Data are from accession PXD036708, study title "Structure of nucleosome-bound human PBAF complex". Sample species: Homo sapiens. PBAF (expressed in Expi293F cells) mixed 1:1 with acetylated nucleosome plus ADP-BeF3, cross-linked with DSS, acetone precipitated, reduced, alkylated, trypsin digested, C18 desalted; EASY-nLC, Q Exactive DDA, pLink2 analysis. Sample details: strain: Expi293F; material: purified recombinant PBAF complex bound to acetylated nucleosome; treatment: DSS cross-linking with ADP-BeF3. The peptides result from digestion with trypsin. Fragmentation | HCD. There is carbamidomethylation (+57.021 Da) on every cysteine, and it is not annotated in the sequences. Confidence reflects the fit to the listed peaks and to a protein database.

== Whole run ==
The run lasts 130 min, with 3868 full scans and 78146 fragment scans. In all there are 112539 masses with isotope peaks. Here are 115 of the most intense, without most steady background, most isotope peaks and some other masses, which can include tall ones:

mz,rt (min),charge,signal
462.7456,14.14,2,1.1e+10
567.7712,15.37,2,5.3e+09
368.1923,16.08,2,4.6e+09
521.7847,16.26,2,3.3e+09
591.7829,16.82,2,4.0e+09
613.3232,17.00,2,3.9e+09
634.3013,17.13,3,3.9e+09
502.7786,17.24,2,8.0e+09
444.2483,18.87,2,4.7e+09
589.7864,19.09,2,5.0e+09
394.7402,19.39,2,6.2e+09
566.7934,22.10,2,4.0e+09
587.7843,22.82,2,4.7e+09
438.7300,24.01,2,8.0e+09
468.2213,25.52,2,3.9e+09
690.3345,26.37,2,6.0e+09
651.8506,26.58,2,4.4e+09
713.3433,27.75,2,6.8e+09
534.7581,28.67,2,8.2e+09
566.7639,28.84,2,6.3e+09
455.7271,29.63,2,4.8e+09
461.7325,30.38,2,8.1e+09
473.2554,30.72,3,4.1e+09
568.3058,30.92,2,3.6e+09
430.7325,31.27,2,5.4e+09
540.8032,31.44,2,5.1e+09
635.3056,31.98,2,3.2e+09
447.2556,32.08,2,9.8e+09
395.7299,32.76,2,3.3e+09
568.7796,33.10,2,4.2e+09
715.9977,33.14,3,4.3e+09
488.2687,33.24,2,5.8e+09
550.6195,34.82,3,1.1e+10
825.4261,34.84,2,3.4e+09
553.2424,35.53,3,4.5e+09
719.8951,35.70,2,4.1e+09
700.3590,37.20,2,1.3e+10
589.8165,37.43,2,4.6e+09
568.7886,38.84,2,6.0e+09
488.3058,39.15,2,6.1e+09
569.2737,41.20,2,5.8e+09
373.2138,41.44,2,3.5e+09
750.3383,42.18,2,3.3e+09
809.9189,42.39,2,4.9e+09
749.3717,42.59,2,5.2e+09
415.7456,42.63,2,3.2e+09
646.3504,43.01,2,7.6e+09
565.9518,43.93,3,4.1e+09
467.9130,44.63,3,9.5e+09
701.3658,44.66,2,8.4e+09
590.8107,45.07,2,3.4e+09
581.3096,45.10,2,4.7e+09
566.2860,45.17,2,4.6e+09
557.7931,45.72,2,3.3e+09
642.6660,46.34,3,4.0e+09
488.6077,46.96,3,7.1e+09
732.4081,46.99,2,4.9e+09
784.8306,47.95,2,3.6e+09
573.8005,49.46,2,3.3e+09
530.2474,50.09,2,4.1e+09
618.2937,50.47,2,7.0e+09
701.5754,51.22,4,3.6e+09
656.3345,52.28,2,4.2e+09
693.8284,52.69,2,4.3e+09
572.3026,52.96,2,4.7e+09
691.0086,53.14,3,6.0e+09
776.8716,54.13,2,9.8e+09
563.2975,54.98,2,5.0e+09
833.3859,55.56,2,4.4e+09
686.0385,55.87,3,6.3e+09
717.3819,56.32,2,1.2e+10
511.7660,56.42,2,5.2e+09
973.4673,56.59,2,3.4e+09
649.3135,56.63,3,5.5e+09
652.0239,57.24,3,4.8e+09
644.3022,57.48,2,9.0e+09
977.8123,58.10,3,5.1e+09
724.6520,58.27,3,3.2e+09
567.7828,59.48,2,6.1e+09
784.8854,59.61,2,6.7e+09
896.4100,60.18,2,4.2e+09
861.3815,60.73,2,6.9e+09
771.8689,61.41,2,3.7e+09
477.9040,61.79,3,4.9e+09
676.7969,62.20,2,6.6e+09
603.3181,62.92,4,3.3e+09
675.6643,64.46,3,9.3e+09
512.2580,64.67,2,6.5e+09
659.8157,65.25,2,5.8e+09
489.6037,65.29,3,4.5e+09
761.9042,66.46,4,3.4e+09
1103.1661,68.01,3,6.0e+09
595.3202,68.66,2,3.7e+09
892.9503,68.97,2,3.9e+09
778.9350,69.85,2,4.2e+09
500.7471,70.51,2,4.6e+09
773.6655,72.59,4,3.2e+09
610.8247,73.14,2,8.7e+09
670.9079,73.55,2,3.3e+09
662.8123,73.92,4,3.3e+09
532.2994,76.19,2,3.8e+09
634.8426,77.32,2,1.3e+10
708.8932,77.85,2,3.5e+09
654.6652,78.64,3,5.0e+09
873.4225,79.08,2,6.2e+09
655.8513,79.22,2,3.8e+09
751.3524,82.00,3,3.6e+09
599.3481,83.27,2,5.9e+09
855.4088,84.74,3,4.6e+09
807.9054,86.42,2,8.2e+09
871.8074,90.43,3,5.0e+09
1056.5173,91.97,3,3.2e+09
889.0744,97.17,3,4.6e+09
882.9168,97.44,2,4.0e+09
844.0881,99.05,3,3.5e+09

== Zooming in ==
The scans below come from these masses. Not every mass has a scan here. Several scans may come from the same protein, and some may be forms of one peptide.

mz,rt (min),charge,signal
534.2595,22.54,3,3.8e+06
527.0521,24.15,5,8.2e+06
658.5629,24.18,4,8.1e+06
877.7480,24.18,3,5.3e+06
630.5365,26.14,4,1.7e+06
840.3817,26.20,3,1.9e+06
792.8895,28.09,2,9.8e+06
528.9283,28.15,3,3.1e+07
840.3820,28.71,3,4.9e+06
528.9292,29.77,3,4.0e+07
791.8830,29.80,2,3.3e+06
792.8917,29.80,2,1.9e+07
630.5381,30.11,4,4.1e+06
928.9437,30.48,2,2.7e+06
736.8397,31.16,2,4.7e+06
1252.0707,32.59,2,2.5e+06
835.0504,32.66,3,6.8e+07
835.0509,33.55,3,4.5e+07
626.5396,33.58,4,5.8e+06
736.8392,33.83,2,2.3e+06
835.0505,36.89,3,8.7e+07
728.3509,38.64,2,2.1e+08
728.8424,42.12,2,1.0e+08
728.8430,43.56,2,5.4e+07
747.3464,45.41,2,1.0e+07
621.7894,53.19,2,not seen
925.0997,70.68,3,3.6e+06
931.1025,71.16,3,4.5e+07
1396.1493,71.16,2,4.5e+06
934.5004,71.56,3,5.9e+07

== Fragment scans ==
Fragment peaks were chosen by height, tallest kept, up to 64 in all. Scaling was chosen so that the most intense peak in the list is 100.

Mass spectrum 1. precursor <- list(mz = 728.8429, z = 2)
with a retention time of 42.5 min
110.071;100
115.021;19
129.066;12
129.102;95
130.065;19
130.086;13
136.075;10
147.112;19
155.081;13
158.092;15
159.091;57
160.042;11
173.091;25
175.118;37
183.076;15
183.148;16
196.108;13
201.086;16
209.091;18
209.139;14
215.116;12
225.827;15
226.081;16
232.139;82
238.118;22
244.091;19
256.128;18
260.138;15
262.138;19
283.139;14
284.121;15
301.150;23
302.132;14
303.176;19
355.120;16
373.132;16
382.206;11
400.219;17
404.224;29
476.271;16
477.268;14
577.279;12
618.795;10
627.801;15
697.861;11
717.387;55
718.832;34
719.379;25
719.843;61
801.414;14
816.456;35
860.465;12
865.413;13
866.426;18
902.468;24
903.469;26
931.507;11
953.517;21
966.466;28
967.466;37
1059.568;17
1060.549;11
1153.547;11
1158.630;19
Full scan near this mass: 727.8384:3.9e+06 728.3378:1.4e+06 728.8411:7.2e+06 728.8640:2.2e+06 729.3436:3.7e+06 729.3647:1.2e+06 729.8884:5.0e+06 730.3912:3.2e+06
Putative IDs:
1. ENEMHVGSLLN[+0.9840]GR | 98%
Protein: AT-rich interactive domain-containing protein 2 (ARID2, Q68CP9)
Fragment annotation: Imm-H at 110.071, y1-NH3 at 158.092, y1 at 175.118, y2-NH3 at 215.116, b2-H2O at 226.081, y2 at 232.139, b2 at 244.091, b3-H2O at 355.120, b3 at 373.132, y8-NH3++ at 400.219, y7 at 717.387, prec-H2O++ at 719.843, y8 at 816.456, y9 at 953.517

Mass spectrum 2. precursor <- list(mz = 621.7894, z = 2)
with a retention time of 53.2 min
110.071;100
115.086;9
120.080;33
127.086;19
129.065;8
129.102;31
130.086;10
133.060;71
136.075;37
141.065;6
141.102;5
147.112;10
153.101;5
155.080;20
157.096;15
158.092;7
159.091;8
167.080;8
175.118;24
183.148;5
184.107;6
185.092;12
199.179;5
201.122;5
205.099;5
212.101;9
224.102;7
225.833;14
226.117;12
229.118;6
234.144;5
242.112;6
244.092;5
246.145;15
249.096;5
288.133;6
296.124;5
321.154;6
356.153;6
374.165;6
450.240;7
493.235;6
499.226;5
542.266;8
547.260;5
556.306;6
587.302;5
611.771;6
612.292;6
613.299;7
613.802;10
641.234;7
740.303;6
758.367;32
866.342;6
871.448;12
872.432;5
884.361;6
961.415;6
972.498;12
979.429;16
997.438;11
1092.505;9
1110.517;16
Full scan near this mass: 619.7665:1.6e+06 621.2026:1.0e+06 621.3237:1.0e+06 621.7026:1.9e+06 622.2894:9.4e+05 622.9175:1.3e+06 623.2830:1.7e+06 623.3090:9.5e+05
Putative IDs:
1. ENEMHVGSLLN | 99%
Protein: AT-rich interactive domain-containing protein 2 (ARID2, Q68CP9)
Fragment annotation: Imm-H at 110.071, y1 at 133.060, y2-NH3 at 229.118, b2 at 244.092, y2 at 246.145, b9++ at 499.226, b5 at 641.234, b6 at 740.303, b8-H2O at 866.342, b8 at 884.361, b9-H2O at 979.429, b9 at 997.438, b10-H2O at 1092.505, b10 at 1110.517

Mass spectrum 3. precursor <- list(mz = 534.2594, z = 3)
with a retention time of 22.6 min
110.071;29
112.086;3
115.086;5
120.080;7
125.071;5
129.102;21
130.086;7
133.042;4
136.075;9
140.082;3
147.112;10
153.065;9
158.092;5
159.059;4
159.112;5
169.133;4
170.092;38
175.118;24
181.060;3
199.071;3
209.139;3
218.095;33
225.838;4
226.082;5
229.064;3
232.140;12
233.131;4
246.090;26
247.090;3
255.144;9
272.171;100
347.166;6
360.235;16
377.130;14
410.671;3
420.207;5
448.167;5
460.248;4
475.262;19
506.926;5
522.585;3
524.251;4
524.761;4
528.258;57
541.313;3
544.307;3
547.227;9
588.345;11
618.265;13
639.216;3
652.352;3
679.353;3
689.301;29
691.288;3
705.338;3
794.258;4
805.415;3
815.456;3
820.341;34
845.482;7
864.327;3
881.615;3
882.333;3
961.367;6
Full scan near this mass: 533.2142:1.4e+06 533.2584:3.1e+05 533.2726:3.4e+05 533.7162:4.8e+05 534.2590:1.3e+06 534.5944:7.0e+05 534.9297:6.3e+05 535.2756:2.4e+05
Putative IDs:
1. ENEM[+15.9949]HVGSLLN[+0.9840]GRK | 99%
Protein: AT-rich interactive domain-containing protein 2 (ARID2, Q68CP9)
Fragment annotation: Imm-H at 110.071, Imm-R-NH3 at 112.086, y1-H2O at 129.102, y1-NH3 at 130.086, y1 at 147.112, b2-H2O at 226.082, y3 at 360.235, y4 at 475.262, prec-H2O+++ at 528.258, y10++ at 541.313, y5 at 588.345, b5-H2O at 639.216, y12++ at 679.353, y8 at 845.482, b8-H2O at 882.333

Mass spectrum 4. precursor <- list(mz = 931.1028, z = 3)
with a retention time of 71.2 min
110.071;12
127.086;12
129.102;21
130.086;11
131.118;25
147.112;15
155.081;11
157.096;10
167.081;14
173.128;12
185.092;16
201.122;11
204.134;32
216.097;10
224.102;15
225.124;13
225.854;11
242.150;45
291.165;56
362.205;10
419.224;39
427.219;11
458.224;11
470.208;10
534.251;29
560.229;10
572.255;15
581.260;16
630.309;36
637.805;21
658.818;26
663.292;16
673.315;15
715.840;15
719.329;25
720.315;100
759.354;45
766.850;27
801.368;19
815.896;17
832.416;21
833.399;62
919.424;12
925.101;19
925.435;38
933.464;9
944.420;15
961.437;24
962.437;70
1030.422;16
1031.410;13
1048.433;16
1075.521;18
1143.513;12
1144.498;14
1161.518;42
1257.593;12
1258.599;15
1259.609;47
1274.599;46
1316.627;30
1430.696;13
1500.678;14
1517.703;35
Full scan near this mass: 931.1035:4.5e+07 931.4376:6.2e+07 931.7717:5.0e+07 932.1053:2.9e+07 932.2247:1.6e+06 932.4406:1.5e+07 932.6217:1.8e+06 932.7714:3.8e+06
Putative IDs:
1. IQSETNQCSLISNGPSLELGEN[+0.9840]GASGK | 99%
Protein: AT-rich interactive domain-containing protein 2 (ARID2, Q68CP9)
Fragment annotation: internal GP-CO at 127.086, y1-H2O at 129.102, y1-NH3 at 130.086, y1 at 147.112, internal GP at 155.081, internal PS-CO at 157.096, internal PS-H2O at 167.081, internal SL-CO at 173.128, internal PS at 185.092, internal SL at 201.122, y2 at 204.134, internal QS at 216.097, b2-NH3 at 225.124, b2 at 242.150, y3 at 291.165, y4 at 362.205, y5 at 419.224, internal PSLE at 427.219, b4 at 458.224, y6 at 534.251, y13++ at 630.309, y14++ at 658.818, y7 at 663.292, b6 at 673.315, y15++ at 715.840, y8 at 720.315, y16++ at 759.354, b7 at 801.368, y17++ at 815.896, y9 at 833.399, prec-H2O+++ at 925.101, prec-NH3+++ at 925.435, y10 at 962.437, b9-H2O at 1030.422, b9-NH3 at 1031.410, b9 at 1048.433, y11 at 1075.521, b10-H2O at 1143.513, b10-NH3 at 1144.498, b10 at 1161.518, y13 at 1259.609, b11 at 1274.599, y14 at 1316.627, y16-NH3 at 1500.678, y16 at 1517.703

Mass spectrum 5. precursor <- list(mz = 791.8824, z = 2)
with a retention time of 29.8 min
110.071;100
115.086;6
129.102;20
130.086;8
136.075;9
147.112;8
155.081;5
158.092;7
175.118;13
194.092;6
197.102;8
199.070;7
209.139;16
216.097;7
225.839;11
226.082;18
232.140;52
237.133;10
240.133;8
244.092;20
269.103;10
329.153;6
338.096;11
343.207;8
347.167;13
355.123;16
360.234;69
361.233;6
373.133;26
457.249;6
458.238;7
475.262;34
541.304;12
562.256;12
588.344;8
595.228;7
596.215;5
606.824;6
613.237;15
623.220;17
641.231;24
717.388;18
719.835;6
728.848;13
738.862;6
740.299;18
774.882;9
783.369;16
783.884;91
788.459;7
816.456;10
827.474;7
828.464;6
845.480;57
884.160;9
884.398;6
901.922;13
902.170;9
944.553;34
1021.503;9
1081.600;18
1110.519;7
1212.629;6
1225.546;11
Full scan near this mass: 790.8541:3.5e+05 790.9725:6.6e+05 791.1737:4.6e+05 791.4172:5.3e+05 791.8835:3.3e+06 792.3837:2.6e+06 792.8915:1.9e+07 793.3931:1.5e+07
Putative IDs:
1. ENEM[+15.9949]HVGSLLN[-17.0265]GRK | 35%
Protein: AT-rich interactive domain-containing protein 2 (ARID2, Q68CP9), if the peptide is right
Fragment annotation: Imm-H at 110.071, y1-H2O at 129.102, y1-NH3 at 130.086, y1 at 147.112, a2 at 216.097, b2-H2O at 226.082, b2 at 244.092, y3-NH3 at 343.207, b3-H2O at 355.123, y3 at 360.234, b3 at 373.133, y4 at 457.249, prec-NH3++ at 783.369, y8 at 827.474

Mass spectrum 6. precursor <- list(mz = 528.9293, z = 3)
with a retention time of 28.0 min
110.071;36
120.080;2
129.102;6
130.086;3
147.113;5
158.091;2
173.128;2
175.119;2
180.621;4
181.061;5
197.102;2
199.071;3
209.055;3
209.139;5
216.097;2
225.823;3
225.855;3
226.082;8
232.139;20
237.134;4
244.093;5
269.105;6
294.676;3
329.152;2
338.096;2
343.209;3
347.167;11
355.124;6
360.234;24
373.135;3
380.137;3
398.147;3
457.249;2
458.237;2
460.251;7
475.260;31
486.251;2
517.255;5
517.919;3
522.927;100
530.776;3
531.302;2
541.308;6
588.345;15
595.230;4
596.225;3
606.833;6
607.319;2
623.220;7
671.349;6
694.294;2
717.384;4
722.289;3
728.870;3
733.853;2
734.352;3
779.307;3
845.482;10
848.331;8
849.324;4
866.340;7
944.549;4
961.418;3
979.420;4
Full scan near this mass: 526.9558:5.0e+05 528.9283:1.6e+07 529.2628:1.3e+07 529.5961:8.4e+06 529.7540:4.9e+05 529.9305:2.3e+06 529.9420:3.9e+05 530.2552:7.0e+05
Against scan 3, this peptide measures about 15.99 Da lighter. Shared peaks include that scan's y1, y3, y4, y5, y8 and y10++. Moved by the same mass, divided by the ion's charge: scan 3's y12++ to 671.349.
Putative IDs:
1. ENEMHVGSLLN[+0.9840]GRK | 99%
Protein: AT-rich interactive domain-containing protein 2 (ARID2, Q68CP9)
Fragment annotation: Imm-H at 110.071, y1-H2O at 129.102, y1-NH3 at 130.086, y1 at 147.113, y3++ at 180.621, internal HV-CO at 209.139, a2 at 216.097, b2-H2O at 226.082, internal HV at 237.134, b2 at 244.093, internal MH at 269.105, y5++ at 294.676, y3-NH3 at 343.209, b3-H2O at 355.124, y3 at 360.234, b3 at 373.135, internal EMH-H2O at 380.137, internal EMH at 398.147, y4-H2O at 457.249, y4-NH3 at 458.237, y4 at 475.260, prec-H2O+++ at 522.927, y10++ at 541.308, y5 at 588.345, y11++ at 606.833, b5-H2O at 623.220, y12++ at 671.349, b6-H2O at 722.289, b7-H2O at 779.307, y8 at 845.482, b8-H2O at 866.340, y9 at 944.549, b9-H2O at 979.420

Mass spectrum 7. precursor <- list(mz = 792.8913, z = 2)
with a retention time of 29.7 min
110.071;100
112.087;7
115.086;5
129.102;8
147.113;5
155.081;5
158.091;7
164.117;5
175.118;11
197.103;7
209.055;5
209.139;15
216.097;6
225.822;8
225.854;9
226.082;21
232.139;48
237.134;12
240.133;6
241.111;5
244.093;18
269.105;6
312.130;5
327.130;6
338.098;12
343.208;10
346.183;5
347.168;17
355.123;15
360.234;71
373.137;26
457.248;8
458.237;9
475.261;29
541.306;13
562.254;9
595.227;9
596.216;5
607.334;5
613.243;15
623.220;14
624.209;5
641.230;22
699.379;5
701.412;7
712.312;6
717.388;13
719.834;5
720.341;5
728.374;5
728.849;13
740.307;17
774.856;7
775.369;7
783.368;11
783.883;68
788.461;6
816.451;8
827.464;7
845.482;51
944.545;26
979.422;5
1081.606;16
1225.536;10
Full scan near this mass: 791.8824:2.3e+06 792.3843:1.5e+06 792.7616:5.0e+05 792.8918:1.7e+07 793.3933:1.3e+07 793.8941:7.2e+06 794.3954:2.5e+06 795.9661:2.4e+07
Same neutral mass as scan 6, at another charge, but 2 min later. Shared peaks include that scan's b2, b3, y1, y3, y4, y8, y9 and y10++.
Putative IDs:
1. ENEMHVGSLLN[+0.9840]GRK | 99%
Protein: AT-rich interactive domain-containing protein 2 (ARID2, Q68CP9)
Fragment annotation: Imm-H at 110.071, Imm-R-NH3 at 112.087, y1-H2O at 129.102, y1 at 147.113, internal HV-CO at 209.139, a2 at 216.097, b2-H2O at 226.082, internal HV at 237.134, internal MH-CO at 241.111, b2 at 244.093, internal MH at 269.105, y3-NH3 at 343.208, b3-H2O at 355.123, y3 at 360.234, b3 at 373.137, y4-H2O at 457.248, y4-NH3 at 458.237, y4 at 475.261, y10++ at 541.306, b5-H2O at 623.220, b5-NH3 at 624.209, b5 at 641.230, b13++ at 719.834, b13++ M+1 at 720.341, y13++ at 728.374, b6 at 740.307, prec-H2O++ at 783.883, y7 at 788.461, y8-H2O at 827.464, y8 at 845.482, y9 at 944.545, b9-H2O at 979.422, y10 at 1081.606, b11 at 1225.536

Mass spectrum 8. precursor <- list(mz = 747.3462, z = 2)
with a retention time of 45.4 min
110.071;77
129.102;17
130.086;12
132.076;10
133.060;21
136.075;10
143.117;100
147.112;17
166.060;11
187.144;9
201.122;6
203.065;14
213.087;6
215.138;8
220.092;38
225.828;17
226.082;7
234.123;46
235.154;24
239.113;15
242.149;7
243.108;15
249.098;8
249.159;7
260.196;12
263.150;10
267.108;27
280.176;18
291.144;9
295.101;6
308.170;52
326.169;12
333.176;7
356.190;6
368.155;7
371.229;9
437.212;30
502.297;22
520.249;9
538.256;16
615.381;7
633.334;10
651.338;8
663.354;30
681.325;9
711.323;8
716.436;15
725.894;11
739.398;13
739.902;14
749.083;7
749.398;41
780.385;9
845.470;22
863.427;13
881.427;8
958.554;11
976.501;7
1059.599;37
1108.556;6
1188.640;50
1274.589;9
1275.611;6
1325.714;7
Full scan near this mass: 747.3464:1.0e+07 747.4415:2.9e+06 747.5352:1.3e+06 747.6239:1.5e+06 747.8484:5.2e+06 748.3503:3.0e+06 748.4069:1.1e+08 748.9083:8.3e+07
Relative to scan 4, this peptide measures about 1297.61 Da lighter. Recurring here: that scan's b2 and b11. Moved by the same mass: that scan's y16 to 220.092 (y2 here).
Putative IDs:
1. IQSETNQCSLISN | 60%
Protein: AT-rich interactive domain-containing protein 2 (ARID2, Q68CP9), if the peptide is right
Fragment annotation: y1 at 133.060, y2-NH3 at 203.065, y2 at 220.092, b2 at 242.149, y3 at 333.176, b11 at 1274.589

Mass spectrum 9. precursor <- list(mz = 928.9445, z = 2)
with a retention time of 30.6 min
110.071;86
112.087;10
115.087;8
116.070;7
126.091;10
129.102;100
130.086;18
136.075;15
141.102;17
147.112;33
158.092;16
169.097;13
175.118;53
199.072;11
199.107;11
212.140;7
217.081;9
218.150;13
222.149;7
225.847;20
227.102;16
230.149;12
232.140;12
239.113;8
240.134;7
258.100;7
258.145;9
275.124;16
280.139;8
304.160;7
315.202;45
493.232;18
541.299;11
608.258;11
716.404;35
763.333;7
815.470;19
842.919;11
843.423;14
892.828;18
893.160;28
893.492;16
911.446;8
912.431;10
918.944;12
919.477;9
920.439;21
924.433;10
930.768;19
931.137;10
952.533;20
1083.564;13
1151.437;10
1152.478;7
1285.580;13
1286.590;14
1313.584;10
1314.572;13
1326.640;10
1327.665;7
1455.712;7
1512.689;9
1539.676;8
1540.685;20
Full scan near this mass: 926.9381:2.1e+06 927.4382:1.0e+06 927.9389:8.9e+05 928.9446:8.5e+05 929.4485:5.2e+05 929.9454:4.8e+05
Putative IDs:
1. GDTKENEMHVGSLLNGR | 99%
Protein: AT-rich interactive domain-containing protein 2 (ARID2, Q68CP9)
Fragment annotation: Imm-H at 110.071, Imm-R-NH3 at 112.087, y1-NH3 at 158.092, y1 at 175.118, y2 at 232.140, internal GSL-H2O at 240.134, internal GSL at 258.145, y7 at 716.404, y8 at 815.470, y15++ at 842.919, y15++ M+1 at 843.423, prec-NH3++ at 920.439, y9 at 952.533, y10 at 1083.564, y12 at 1326.640, y13 at 1455.712

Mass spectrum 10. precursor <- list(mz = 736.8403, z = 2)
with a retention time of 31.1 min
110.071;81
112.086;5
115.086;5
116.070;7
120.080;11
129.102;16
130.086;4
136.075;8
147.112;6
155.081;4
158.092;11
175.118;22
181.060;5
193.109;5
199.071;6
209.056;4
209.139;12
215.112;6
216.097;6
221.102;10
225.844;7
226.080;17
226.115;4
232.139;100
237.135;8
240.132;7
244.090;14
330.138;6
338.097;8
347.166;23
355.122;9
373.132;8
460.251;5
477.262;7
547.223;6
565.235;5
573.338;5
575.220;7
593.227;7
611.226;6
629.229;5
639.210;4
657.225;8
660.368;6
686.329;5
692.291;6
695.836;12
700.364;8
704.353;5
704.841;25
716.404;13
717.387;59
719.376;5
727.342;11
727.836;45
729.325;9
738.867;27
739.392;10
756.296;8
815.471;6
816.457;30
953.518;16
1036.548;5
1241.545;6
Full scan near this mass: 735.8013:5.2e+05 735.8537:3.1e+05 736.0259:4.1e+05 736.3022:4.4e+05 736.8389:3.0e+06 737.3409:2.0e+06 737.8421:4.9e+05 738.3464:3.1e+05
Compared with scan 1, the neutral mass is about 15.99 Da heavier. Recurring here: scan 1's b2, b3, y1, y2, y7, y8 and y9.
Putative IDs:
1. ENEM[+15.9949]HVGSLLN[+0.9840]GR | 99%
Protein: AT-rich interactive domain-containing protein 2 (ARID2, Q68CP9)
Fragment annotation: Imm-H at 110.071, Imm-R-NH3 at 112.086, y1-NH3 at 158.092, y1 at 175.118, internal HV-CO at 209.139, y2-NH3 at 215.112, a2 at 216.097, b2-H2O at 226.080, y2 at 232.139, internal HV at 237.135, b2 at 244.090, y3-NH3 at 330.138, y3 at 347.166, b3-H2O at 355.122, b3 at 373.132, y4 at 460.251, y9++ at 477.262, y5 at 573.338, b5-CH4SO at 593.227, a5 at 629.229, b5-H2O at 639.210, b5 at 657.225, y6 at 660.368, y7-NH3 at 700.364, prec-CH4SO++ at 704.841, y7 at 717.387, prec-H2O++ at 727.836, b6 at 756.296, y8 at 816.457, y9 at 953.518, y10-CH4SO at 1036.548, b11 at 1241.545

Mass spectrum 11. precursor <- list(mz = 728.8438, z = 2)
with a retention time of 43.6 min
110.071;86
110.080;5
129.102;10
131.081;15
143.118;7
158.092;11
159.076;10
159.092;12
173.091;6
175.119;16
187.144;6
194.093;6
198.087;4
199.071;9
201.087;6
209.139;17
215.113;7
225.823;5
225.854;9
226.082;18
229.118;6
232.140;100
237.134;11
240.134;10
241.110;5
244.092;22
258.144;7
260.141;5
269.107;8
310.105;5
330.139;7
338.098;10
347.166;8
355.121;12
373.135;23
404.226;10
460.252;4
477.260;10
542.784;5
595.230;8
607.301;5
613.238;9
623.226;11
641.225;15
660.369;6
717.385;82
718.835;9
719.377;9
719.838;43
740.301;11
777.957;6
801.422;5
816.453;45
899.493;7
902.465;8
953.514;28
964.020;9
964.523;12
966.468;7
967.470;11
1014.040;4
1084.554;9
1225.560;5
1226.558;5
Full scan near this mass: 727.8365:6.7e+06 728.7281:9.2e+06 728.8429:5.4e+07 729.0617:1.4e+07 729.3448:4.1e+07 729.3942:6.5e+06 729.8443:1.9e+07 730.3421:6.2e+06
The same precursor as scan 1. The peaks in common include that scan's b2, b3, y1, y2, y7, y8 and y9.
Putative IDs:
1. ENEMHVGSLLN[+0.9840]GR | 99%
Protein: AT-rich interactive domain-containing protein 2 (ARID2, Q68CP9)
Fragment annotation: Imm-H at 110.071, y1-NH3 at 158.092, y1 at 175.119, internal HV-CO at 209.139, y2-NH3 at 215.113, b2-H2O at 226.082, internal LN[+0.9840] at 229.118, y2 at 232.140, internal HV at 237.134, internal GSL-H2O at 240.134, internal MH-CO at 241.110, b2 at 244.092, internal GSL at 258.144, internal MH at 269.107, y3-NH3 at 330.139, y3 at 347.166, b3-H2O at 355.121, b3 at 373.135, y4 at 460.252, y9++ at 477.260, y10++ at 542.784, y11++ at 607.301, a5 at 613.238, b5-H2O at 623.226, b5 at 641.225, y6 at 660.369, y7 at 717.385, prec-H2O++ at 719.838, b6 at 740.301, y8 at 816.453, y9 at 953.514, y10 at 1084.554, b11 at 1225.560, b11 M+1 at 1226.558

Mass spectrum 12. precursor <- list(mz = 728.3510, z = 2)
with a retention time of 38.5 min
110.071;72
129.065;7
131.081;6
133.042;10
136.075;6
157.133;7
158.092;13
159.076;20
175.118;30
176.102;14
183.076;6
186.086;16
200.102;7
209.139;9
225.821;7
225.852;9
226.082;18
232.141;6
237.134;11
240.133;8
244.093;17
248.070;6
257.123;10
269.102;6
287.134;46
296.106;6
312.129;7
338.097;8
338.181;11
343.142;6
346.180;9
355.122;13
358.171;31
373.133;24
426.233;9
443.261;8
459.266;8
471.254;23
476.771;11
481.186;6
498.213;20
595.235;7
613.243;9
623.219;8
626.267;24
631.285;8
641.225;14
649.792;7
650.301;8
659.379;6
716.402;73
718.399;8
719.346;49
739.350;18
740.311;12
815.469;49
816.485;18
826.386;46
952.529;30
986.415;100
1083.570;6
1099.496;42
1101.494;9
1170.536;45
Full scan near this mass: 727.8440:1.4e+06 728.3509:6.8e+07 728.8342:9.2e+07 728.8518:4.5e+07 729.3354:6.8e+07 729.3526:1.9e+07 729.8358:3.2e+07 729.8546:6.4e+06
Compared with scan 1, the neutral mass is about 0.98 Da lighter. Shared peaks include that scan's b2, b3, y1 and y2. Moved by the same mass: that scan's y7 to 716.402, y8 to 815.469, y9 to 952.529.
Putative IDs:
1. ENEMHVGSLLNGR | 99%
Protein: AT-rich interactive domain-containing protein 2 (ARID2, Q68CP9)
Fragment annotation: Imm-H at 110.071, y1-NH3 at 158.092, y1 at 175.118, internal HV-CO at 209.139, b2-H2O at 226.082, y2 at 232.141, internal HV at 237.134, b2 at 244.093, y3 at 346.180, b3-H2O at 355.122, b3 at 373.133, y4 at 459.266, y9++ at 476.771, b5-H2O at 623.219, b5 at 641.225, y6 at 659.379, y7 at 716.402, prec-H2O++ at 719.346, b6 at 740.311, y8 at 815.469, y9 at 952.529, y10 at 1083.570
Another precursor seems to contribute: TGQALCSLQCYR [z=2] - b2 at 159.076, b3 at 287.134, y2 at 338.181, b4 at 358.171, b5 at 471.254, y3 at 498.213, y4 at 626.267, b6 at 631.285, y5 at 739.350, y6 at 826.386, y7 at 986.415, y8 at 1099.496, y9 at 1170.536

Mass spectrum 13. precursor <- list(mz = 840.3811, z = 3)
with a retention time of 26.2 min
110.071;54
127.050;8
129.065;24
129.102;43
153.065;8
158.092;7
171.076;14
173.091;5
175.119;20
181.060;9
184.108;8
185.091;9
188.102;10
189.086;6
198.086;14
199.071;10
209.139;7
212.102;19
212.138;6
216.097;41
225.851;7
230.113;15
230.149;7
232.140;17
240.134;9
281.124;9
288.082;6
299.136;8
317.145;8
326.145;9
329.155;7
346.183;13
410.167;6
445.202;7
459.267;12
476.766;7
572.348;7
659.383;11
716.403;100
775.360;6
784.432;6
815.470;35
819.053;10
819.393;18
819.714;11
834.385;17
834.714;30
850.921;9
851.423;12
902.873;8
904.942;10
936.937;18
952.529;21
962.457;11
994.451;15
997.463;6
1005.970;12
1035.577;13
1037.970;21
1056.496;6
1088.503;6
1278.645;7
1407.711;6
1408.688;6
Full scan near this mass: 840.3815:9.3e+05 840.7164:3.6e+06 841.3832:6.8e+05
Compared with scan 9, the neutral mass is about 662.25 Da heavier. The peaks in common include scan 9's y1, y2, y7, y8 and y9.
Putative IDs:
1. GATNTSN[+0.9840]GDTKENEM[+15.9949]HVGSLLNGR | 98%
Protein: AT-rich interactive domain-containing protein 2 (ARID2, Q68CP9)
Fragment annotation: Imm-H at 110.071, b2 at 129.065, y1-NH3 at 158.092, internal TS-H2O at 171.076, internal AT at 173.091, y1 at 175.119, internal TN-CO at 188.102, internal TS at 189.086, internal TN-H2O at 198.086, b3-H2O at 212.102, internal TK-H2O at 212.138, internal TN at 216.097, b3 at 230.113, internal TK at 230.149, y2 at 232.140, internal N[+0.9840]GD at 288.082, internal TNT-H2O at 299.136, internal TNT at 317.145, b4-H2O at 326.145, y3-NH3 at 329.155, y3 at 346.183, b5 at 445.202, y4 at 459.267, y9++ at 476.766, y5 at 572.348, y6 at 659.383, y7 at 716.403, y8 at 815.470, prec-CH4SO+++ at 819.053, prec-CH4SO+++ M+1 at 819.393, prec-H2O+++ at 834.385, prec-NH3+++ at 834.714, y15++ at 850.921, y15++ M+1 at 851.423, y17-CH4SO++ at 904.942, y17++ at 936.937, y9 at 952.529, y18-CH4SO++ at 962.457, y18++ at 994.451, y19-CH4SO++ at 1005.970, y19++ at 1037.970, y20-CH4SO++ at 1056.496, y20++ at 1088.503, y12-CH4SO at 1278.645

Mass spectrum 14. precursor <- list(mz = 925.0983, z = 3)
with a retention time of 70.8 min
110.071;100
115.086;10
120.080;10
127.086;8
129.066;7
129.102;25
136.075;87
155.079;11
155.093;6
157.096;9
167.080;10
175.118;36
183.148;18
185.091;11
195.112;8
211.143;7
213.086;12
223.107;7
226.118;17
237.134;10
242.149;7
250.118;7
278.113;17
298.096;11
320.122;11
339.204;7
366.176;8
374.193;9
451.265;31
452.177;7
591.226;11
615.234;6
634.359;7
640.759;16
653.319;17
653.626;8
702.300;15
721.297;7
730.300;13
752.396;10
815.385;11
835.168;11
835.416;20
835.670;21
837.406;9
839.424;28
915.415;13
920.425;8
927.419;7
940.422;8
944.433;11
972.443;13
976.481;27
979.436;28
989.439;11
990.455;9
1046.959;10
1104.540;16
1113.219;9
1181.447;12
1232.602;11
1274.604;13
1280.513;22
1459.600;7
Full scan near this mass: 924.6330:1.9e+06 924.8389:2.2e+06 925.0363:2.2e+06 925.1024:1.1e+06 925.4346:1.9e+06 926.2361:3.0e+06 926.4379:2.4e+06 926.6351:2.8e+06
Putative IDs: unidentified

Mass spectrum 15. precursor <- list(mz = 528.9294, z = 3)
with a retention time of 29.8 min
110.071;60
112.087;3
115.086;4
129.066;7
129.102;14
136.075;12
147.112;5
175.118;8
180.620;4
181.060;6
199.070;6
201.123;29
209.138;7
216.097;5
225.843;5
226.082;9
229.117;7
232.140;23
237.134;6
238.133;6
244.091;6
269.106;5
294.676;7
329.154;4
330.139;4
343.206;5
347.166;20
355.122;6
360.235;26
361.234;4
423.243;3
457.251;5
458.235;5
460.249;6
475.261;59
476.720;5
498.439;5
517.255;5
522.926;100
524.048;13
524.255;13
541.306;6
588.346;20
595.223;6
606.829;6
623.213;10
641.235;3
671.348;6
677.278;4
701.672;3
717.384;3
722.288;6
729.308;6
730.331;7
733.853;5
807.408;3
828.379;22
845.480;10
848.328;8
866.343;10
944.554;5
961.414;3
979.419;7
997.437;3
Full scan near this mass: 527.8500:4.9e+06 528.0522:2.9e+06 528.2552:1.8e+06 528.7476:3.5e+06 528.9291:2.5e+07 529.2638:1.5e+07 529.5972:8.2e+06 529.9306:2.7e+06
Same precursor as scan 6, but 2 min later. Recurring here: scan 6's y4, y5, y5++, y8, y9, y10++, y11++ and y12++.
Putative IDs:
1. ENEMHVGSLLN[+0.9840]GRK | 99%
Protein: AT-rich interactive domain-containing protein 2 (ARID2, Q68CP9)
Fragment annotation: Imm-H at 110.071, Imm-R-NH3 at 112.087, y1-H2O at 129.102, y1 at 147.112, y3++ at 180.620, internal SL at 201.123, internal HV-CO at 209.138, a2 at 216.097, b2-H2O at 226.082, internal LN[+0.9840] at 229.117, internal HV at 237.134, y4++ at 238.133, b2 at 244.091, internal MH at 269.106, y5++ at 294.676, internal N[+0.9840]GR at 329.154, y3-NH3 at 343.206, b3-H2O at 355.122, y3 at 360.235, y8++ at 423.243, y4-H2O at 457.251, y4-NH3 at 458.235, y4 at 475.261, prec-H2O+++ at 522.926, y10++ at 541.306, y5 at 588.346, y11++ at 606.829, b5 at 641.235, y12++ at 671.348, b6-H2O at 722.288, y8 at 845.480, b8-H2O at 866.343, y9 at 944.554, b9-H2O at 979.419, b9 at 997.437

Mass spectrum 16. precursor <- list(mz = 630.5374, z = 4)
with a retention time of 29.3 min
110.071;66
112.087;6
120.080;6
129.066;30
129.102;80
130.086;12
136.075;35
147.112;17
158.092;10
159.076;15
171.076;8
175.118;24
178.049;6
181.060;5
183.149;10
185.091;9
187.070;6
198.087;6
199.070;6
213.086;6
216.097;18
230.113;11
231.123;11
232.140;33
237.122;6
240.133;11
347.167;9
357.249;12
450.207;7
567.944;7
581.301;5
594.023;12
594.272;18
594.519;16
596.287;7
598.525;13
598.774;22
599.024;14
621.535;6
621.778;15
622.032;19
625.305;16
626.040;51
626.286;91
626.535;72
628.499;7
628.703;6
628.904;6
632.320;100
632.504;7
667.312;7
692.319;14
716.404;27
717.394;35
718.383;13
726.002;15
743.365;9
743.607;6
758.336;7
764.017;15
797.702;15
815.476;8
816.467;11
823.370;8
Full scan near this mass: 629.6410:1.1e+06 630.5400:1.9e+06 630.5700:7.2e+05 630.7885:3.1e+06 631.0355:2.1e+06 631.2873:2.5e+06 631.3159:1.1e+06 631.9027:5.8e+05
Same neutral mass as scan 13, at another charge, but 3 min later. A modification may sit on another residue here, which would move the fragments between the two sites. Shared peaks include scan 13's b2, b3, y1 and y2.
Putative IDs:
1. GATNTSNGDTKENEM[+15.9949]HVGSLLN[+0.9840]GR | 80%
2. GATNTSN[+0.9840]GDTKENEM[+15.9949]HVGSLLNGR | 5%
Protein: AT-rich interactive domain-containing protein 2 (ARID2, Q68CP9)
Fragment annotation for the leading candidate: Imm-H at 110.071, Imm-R-NH3 at 112.087, b2 at 129.066, y1-NH3 at 158.092, y1 at 175.118, b3 at 230.113, y2 at 232.140, y3 at 347.167, y15+++ at 567.944, y22++++ at 598.525, y22++++ M+1 at 598.774, y22++++ M+2 at 599.024, prec-H2O++++ at 626.040, prec-NH3++++ at 626.286, prec-NH3++++ M+1 at 626.535, y19+++ at 692.319, y7 at 717.394, y20+++ at 726.002, y21+++ at 764.017, y22+++ at 797.702

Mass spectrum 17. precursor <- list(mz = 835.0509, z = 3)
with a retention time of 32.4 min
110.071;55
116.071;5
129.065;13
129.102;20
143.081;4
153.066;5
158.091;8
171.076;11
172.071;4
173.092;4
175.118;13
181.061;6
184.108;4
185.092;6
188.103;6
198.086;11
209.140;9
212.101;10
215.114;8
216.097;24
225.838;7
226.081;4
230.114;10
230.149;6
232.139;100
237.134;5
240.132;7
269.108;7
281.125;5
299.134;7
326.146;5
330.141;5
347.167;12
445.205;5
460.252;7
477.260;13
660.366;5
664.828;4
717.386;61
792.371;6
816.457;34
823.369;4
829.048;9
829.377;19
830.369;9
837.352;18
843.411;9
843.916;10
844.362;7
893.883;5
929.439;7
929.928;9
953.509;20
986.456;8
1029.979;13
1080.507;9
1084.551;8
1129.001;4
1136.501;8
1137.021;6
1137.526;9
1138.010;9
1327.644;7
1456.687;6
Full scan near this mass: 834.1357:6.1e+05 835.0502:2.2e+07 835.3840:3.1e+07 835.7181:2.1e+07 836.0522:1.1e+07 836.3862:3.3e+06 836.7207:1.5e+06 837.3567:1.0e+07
Relative to scan 13, the neutral mass is about 15.99 Da lighter. The peaks in common include that scan's b2, b3, b5, y1 and y2. Shifted by that mass, divided by the ion's charge: that scan's y18++ to 986.456, y19++ to 1029.979, y20++ to 1080.507.
Putative IDs:
1. GATNTSNGDTKENEMHVGSLLN[+0.9840]GR | 99%
Protein: AT-rich interactive domain-containing protein 2 (ARID2, Q68CP9)
Fragment annotation: Imm-H at 110.071, b2 at 129.065, y1-NH3 at 158.091, internal NG at 172.071, internal AT at 173.092, y1 at 175.118, internal TN-CO at 188.103, internal TN-H2O at 198.086, internal HV-CO at 209.140, b3-H2O at 212.101, y2-NH3 at 215.114, internal TN at 216.097, b3 at 230.114, internal TK at 230.149, y2 at 232.139, internal HV at 237.134, internal MH at 269.108, b4-H2O at 326.146, y3-NH3 at 330.141, y3 at 347.167, b5 at 445.205, y4 at 460.252, y9++ at 477.260, y6 at 660.366, y7 at 717.386, y22+++ at 792.371, y8 at 816.457, prec-H2O+++ at 829.048, prec-NH3+++ at 829.377, y15++ at 843.411, y15++ M+1 at 843.916, b16++ at 844.362, b17++ at 893.883, y17++ at 929.439, y9 at 953.509, y18++ at 986.456, y19++ at 1029.979, y20++ at 1080.507, y10 at 1084.551, y21-NH3++ at 1129.001, b22++ at 1136.501, y21++ at 1137.526, y12 at 1327.644, y13 at 1456.687

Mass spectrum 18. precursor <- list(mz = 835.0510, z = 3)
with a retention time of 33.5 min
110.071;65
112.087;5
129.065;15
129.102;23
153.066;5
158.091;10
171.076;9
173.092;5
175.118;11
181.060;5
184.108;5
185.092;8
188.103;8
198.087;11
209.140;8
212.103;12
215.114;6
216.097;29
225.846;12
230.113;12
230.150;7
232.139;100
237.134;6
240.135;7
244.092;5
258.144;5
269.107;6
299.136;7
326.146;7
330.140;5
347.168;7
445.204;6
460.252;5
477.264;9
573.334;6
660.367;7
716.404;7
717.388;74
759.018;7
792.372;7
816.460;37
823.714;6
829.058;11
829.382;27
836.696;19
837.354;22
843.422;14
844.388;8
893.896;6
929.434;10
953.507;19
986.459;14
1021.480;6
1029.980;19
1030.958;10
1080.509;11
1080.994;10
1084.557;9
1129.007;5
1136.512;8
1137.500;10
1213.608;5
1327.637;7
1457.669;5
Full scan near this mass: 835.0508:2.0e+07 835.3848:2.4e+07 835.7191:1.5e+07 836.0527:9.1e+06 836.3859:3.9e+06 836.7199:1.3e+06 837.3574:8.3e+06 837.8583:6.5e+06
The same precursor as scan 17. The peaks in common include that scan's y10, y12, y15++, y17++, y18++, y19++, y20++ and y22+++.
Putative IDs:
1. GATNTSNGDTKENEMHVGSLLN[+0.9840]GR | 99%
Protein: AT-rich interactive domain-containing protein 2 (ARID2, Q68CP9)
Fragment annotation: Imm-H at 110.071, Imm-R-NH3 at 112.087, b2 at 129.065, y1-NH3 at 158.091, internal AT at 173.092, y1 at 175.118, internal TN-CO at 188.103, internal TN-H2O at 198.087, internal HV-CO at 209.140, b3-H2O at 212.103, y2-NH3 at 215.114, internal TN at 216.097, b3 at 230.113, internal TK at 230.150, y2 at 232.139, internal HV at 237.134, internal KE-H2O at 240.135, internal EN at 244.092, internal KE at 258.144, internal MH at 269.107, b4-H2O at 326.146, y3-NH3 at 330.140, y3 at 347.168, b5 at 445.204, y4 at 460.252, y9++ at 477.264, y5 at 573.334, y6 at 660.367, y7 at 717.388, y22+++ at 792.372, y8 at 816.460, prec-H2O+++ at 829.058, prec-NH3+++ at 829.382, y15++ at 843.422, b17++ at 893.896, y17++ at 929.434, y9 at 953.507, y18++ at 986.459, y19-NH3++ at 1021.480, y19++ at 1029.980, y20++ at 1080.509, y10 at 1084.557, y21-NH3++ at 1129.007, b22++ at 1136.512, y11 at 1213.608, y12 at 1327.637

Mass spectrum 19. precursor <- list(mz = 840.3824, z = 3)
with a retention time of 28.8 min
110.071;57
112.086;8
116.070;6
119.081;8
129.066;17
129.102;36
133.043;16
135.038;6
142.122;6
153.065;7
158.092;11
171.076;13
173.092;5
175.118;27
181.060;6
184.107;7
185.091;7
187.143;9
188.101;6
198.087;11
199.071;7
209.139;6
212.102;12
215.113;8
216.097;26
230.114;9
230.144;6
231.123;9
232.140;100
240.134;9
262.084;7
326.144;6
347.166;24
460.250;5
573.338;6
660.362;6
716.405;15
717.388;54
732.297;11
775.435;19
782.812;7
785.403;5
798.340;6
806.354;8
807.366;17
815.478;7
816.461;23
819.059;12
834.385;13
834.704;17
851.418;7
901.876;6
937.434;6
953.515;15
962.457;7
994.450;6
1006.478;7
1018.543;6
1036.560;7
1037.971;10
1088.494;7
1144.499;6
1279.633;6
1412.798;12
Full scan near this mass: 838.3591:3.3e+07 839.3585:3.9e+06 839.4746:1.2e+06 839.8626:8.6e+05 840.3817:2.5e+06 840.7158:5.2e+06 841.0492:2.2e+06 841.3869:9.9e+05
The same precursor as scan 13, but 3 min later. A modification may sit on another residue here, which would move the fragments between the two sites. The peaks in common include that scan's b2, b3, y1, y2, y18++, y19++ and y20++.
Putative IDs:
1. GATNTSNGDTKENEM[+15.9949]HVGSLLN[+0.9840]GR | 99%
Protein: AT-rich interactive domain-containing protein 2 (ARID2, Q68CP9)
Fragment annotation: Imm-H at 110.071, Imm-R-NH3 at 112.086, b2 at 129.066, y1-NH3 at 158.092, internal AT at 173.092, y1 at 175.118, internal TN-CO at 188.101, internal TN-H2O at 198.087, b3-H2O at 212.102, y2-NH3 at 215.113, internal TN at 216.097, b3 at 230.114, y2 at 232.140, b4-H2O at 326.144, y3 at 347.166, y4 at 460.250, y5 at 573.338, y6 at 660.362, y7 at 717.388, y8 at 816.461, prec-H2O+++ at 834.385, prec-NH3+++ at 834.704, y15++ at 851.418, b17++ at 901.876, y17++ at 937.434, y9 at 953.515, y18-CH4SO++ at 962.457, y18++ at 994.450, y19++ at 1037.971, y20++ at 1088.494, b22++ at 1144.499, y12-CH4SO at 1279.633

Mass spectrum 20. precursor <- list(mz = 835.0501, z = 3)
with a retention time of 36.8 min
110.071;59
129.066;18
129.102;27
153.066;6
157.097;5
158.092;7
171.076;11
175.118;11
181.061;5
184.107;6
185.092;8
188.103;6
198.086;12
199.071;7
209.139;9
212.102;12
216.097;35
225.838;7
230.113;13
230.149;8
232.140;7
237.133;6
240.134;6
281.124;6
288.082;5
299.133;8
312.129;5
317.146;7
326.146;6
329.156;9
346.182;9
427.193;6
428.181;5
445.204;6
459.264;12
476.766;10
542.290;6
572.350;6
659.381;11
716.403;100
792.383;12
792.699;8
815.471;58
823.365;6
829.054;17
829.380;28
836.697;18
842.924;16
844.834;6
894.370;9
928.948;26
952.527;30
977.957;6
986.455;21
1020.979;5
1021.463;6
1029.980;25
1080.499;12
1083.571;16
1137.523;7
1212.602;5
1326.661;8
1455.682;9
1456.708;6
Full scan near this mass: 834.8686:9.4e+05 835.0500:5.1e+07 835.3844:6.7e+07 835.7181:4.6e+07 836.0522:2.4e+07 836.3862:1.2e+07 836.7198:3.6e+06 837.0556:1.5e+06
Same precursor as scan 17, but 4 min later. A modification may sit on another residue here, which would move the fragments between the two sites. The peaks in common include scan 17's b3, b5, y1, y2, y18++, y19++, y20++ and y21++.
Putative IDs:
1. GATNTSN[+0.9840]GDTKENEMHVGSLLNGR | 99%
Protein: AT-rich interactive domain-containing protein 2 (ARID2, Q68CP9)
Fragment annotation: Imm-H at 110.071, b2 at 129.066, internal VG-CO at 129.102, internal VG at 157.097, y1-NH3 at 158.092, y1 at 175.118, internal TN-CO at 188.103, internal TN-H2O at 198.086, internal HV-CO at 209.139, b3-H2O at 212.102, internal TN at 216.097, b3 at 230.113, internal TK at 230.149, y2 at 232.140, internal HV at 237.133, internal N[+0.9840]GD at 288.082, internal TNT-H2O at 299.133, internal TNT at 317.146, b4-H2O at 326.146, y3-NH3 at 329.156, y3 at 346.182, b5-H2O at 427.193, b5-NH3 at 428.181, b5 at 445.204, y4 at 459.264, y9++ at 476.766, y10++ at 542.290, y5 at 572.350, y6 at 659.381, y7 at 716.403, y8 at 815.471, prec-H2O+++ at 829.054, prec-NH3+++ at 829.380, y15++ at 842.924, b16++ at 844.834, b17++ at 894.370, y17++ at 928.948, y9 at 952.527, y18-NH3++ at 977.957, y18++ at 986.455, y19-H2O++ at 1020.979, y19-NH3++ at 1021.463, y19++ at 1029.980, y20++ at 1080.499, y10 at 1083.571, y21++ at 1137.523, y11 at 1212.602, y12 at 1326.661, y13 at 1455.682

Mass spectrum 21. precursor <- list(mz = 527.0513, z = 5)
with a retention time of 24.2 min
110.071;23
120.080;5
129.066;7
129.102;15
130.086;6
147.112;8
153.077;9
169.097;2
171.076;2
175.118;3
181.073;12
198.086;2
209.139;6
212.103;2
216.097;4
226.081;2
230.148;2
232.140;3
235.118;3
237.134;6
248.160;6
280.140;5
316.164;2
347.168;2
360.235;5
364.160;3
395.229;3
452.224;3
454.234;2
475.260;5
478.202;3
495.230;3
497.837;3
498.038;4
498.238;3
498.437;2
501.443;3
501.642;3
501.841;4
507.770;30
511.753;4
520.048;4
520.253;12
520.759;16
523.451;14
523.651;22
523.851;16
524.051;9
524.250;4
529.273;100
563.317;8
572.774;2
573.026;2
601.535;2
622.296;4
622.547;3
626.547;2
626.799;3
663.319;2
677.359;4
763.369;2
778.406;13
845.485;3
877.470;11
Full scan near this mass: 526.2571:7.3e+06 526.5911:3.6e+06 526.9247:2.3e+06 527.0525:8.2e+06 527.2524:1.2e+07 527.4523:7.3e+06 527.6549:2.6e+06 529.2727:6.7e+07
Against scan 18, the neutral mass is about 128.09 Da heavier. Recurring here: scan 18's b2. Shifted by that mass: scan 18's y2 to 360.235 (y3 here), y3 to 475.260 (y4 here), y7 to 845.485 (y8 here).
Putative IDs:
1. GATNTSNGDTKENEMHVGSLLN[+0.9840]GRK | 85%
Protein: AT-rich interactive domain-containing protein 2 (ARID2, Q68CP9)
Fragment annotation: Imm-H at 110.071, b2 at 129.066, y1-H2O at 129.102, y1-NH3 at 130.086, y1 at 147.112, b3-H2O at 212.103, y3 at 360.235, y4 at 475.260, y23^5 at 501.443, y23^5 M+1 at 501.642, y23^5 M+2 at 501.841, prec-H2O^5 at 523.451, prec-NH3^5 at 523.651, prec-NH3^5 M+1 at 523.851, prec-NH3^5 M+2 at 524.051, prec-NH3^5 M+3 at 524.250, y21+++ at 763.369, y8 at 845.485

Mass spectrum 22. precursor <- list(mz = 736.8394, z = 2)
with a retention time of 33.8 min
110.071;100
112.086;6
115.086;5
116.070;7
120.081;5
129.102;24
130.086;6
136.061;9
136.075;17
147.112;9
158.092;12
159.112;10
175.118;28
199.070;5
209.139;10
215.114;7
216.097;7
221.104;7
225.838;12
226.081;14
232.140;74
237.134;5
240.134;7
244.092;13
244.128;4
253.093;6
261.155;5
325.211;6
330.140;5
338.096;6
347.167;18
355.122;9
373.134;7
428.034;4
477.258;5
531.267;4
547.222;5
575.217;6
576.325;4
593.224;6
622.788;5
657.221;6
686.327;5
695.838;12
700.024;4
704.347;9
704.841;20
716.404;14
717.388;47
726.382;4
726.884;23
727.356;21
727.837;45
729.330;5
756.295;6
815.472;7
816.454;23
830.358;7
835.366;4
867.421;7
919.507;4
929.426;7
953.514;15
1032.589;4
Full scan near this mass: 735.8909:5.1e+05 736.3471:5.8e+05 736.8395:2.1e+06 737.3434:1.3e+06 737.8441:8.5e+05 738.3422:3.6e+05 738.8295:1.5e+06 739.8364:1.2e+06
The same precursor as scan 10, but 3 min later. Recurring here: scan 10's b6, y1, y2, y3, y7, y8, y9 and y9++.
Putative IDs:
1. ENEM[+15.9949]HVGSLLN[+0.9840]GR | 99%
Protein: AT-rich interactive domain-containing protein 2 (ARID2, Q68CP9)
Fragment annotation: Imm-H at 110.071, Imm-R-NH3 at 112.086, y1-NH3 at 158.092, y1 at 175.118, internal HV-CO at 209.139, y2-NH3 at 215.114, a2 at 216.097, b2-H2O at 226.081, y2 at 232.140, internal HV at 237.134, b2 at 244.092, internal VGS at 244.128, y3-NH3 at 330.140, y3 at 347.167, b3-H2O at 355.122, b3 at 373.134, y9++ at 477.258, b5 at 657.221, prec-CH4SO++ at 704.841, y7 at 717.388, prec-H2O++ at 727.837, b6 at 756.295, y8 at 816.454, y9 at 953.514

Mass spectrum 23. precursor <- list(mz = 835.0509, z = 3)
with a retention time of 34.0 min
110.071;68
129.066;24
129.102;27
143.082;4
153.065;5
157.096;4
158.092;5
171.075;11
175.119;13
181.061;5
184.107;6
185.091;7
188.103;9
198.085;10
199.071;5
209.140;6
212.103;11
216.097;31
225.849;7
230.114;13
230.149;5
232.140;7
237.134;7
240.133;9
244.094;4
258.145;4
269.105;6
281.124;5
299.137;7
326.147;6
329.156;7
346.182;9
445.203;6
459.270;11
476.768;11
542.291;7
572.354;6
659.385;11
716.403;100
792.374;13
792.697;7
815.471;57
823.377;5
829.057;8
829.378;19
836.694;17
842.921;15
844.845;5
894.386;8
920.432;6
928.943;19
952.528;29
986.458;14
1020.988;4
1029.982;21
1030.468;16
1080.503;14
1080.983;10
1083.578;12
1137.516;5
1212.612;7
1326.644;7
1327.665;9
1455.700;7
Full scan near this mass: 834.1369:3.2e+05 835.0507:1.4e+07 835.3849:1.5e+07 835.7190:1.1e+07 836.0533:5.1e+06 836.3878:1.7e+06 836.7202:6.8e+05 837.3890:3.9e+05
The same precursor as scan 17, but 2 min later. A modification may sit on another residue here, which would move the fragments between the two sites. Recurring here: scan 17's b3, b5, y1, y2, y18++, y19++, y20++ and y21++.
Putative IDs:
1. GATNTSN[+0.9840]GDTKENEMHVGSLLNGR | 99%
Protein: AT-rich interactive domain-containing protein 2 (ARID2, Q68CP9)
Fragment annotation: Imm-H at 110.071, b2 at 129.066, internal VG-CO at 129.102, internal VG at 157.096, y1-NH3 at 158.092, y1 at 175.119, internal TN-CO at 188.103, internal TN-H2O at 198.085, internal HV-CO at 209.140, b3-H2O at 212.103, internal TN at 216.097, b3 at 230.114, internal TK at 230.149, y2 at 232.140, internal HV at 237.134, internal KE-H2O at 240.133, internal EN at 244.094, internal KE at 258.145, internal MH at 269.105, b4-H2O at 326.147, y3-NH3 at 329.156, y3 at 346.182, b5 at 445.203, y4 at 459.270, y9++ at 476.768, y10++ at 542.291, y5 at 572.354, y6 at 659.385, y7 at 716.403, y8 at 815.471, prec-H2O+++ at 829.057, prec-NH3+++ at 829.378, y15++ at 842.921, b16++ at 844.845, b17++ at 894.386, y17-NH3++ at 920.432, y17++ at 928.943, y9 at 952.528, y18++ at 986.458, y19-H2O++ at 1020.988, y19++ at 1029.982, y20++ at 1080.503, y10 at 1083.578, y21++ at 1137.516, y11 at 1212.612, y12 at 1326.644, y13 at 1455.700

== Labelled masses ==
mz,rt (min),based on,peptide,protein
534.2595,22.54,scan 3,ENEM[+15.9949]HVGSLLN[+0.9840]GRK,ARID2
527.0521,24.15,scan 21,GATNTSNGDTKENEMHVGSLLN[+0.9840]GRK,ARID2
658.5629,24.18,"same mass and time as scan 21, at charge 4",GATNTSNGDTKENEMHVGSLLN[+0.9840]GRK,ARID2
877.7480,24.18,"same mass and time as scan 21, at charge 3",GATNTSNGDTKENEMHVGSLLN[+0.9840]GRK,ARID2
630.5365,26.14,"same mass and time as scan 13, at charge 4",GATNTSN[+0.9840]GDTKENEM[+15.9949]HVGSLLNGR,ARID2
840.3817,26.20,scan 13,GATNTSN[+0.9840]GDTKENEM[+15.9949]HVGSLLNGR,ARID2
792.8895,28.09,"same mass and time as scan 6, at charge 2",ENEMHVGSLLN[+0.9840]GRK,ARID2
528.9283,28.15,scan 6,ENEMHVGSLLN[+0.9840]GRK,ARID2
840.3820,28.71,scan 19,GATNTSNGDTKENEM[+15.9949]HVGSLLN[+0.9840]GR,ARID2
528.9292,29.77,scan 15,ENEMHVGSLLN[+0.9840]GRK,ARID2
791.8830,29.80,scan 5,ENEM[+15.9949]HVGSLLN[-17.0265]GRK (only a guess),"ARID2, if the peptide is right"
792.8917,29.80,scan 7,ENEMHVGSLLN[+0.9840]GRK,ARID2
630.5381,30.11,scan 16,GATNTSNGDTKENEM[+15.9949]HVGSLLN[+0.9840]GR (site uncertain),ARID2
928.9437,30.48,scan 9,GDTKENEMHVGSLLNGR,ARID2
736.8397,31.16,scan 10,ENEM[+15.9949]HVGSLLN[+0.9840]GR,ARID2
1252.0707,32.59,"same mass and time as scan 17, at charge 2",GATNTSNGDTKENEMHVGSLLN[+0.9840]GR,ARID2
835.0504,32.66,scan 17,GATNTSNGDTKENEMHVGSLLN[+0.9840]GR,ARID2
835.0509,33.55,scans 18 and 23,GATNTSNGDTKENEMHVGSLLN[+0.9840]GR,ARID2
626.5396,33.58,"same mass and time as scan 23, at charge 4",GATNTSN[+0.9840]GDTKENEMHVGSLLNGR,ARID2
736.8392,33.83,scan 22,ENEM[+15.9949]HVGSLLN[+0.9840]GR,ARID2
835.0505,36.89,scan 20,GATNTSN[+0.9840]GDTKENEMHVGSLLNGR,ARID2
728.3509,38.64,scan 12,ENEMHVGSLLNGR,ARID2
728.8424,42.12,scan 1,ENEMHVGSLLN[+0.9840]GR,ARID2
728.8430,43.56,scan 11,ENEMHVGSLLN[+0.9840]GR,ARID2
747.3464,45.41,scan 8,IQSETNQCSLISN (uncertain),"ARID2, if the peptide is right"
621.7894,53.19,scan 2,ENEMHVGSLLN,ARID2
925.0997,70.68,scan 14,unlabelled,-
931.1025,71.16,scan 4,IQSETNQCSLISNGPSLELGEN[+0.9840]GASGK,ARID2
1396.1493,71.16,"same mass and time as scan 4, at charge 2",IQSETNQCSLISNGPSLELGEN[+0.9840]GASGK,ARID2
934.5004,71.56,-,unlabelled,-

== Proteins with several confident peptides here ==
- Scans 1, 2, 3, 4, 6, 7, 9, 10, 11, 12, 13, 15, 16, 17, 18, 19, 20, 21, 22 and 23: 7 peptides of AT-rich interactive domain-containing protein 2 (ARID2, Q68CP9). These scans cover residues 1274-1298 and 1312-1338 of its 1835 residues. Scans 5 and 8 may belong here too.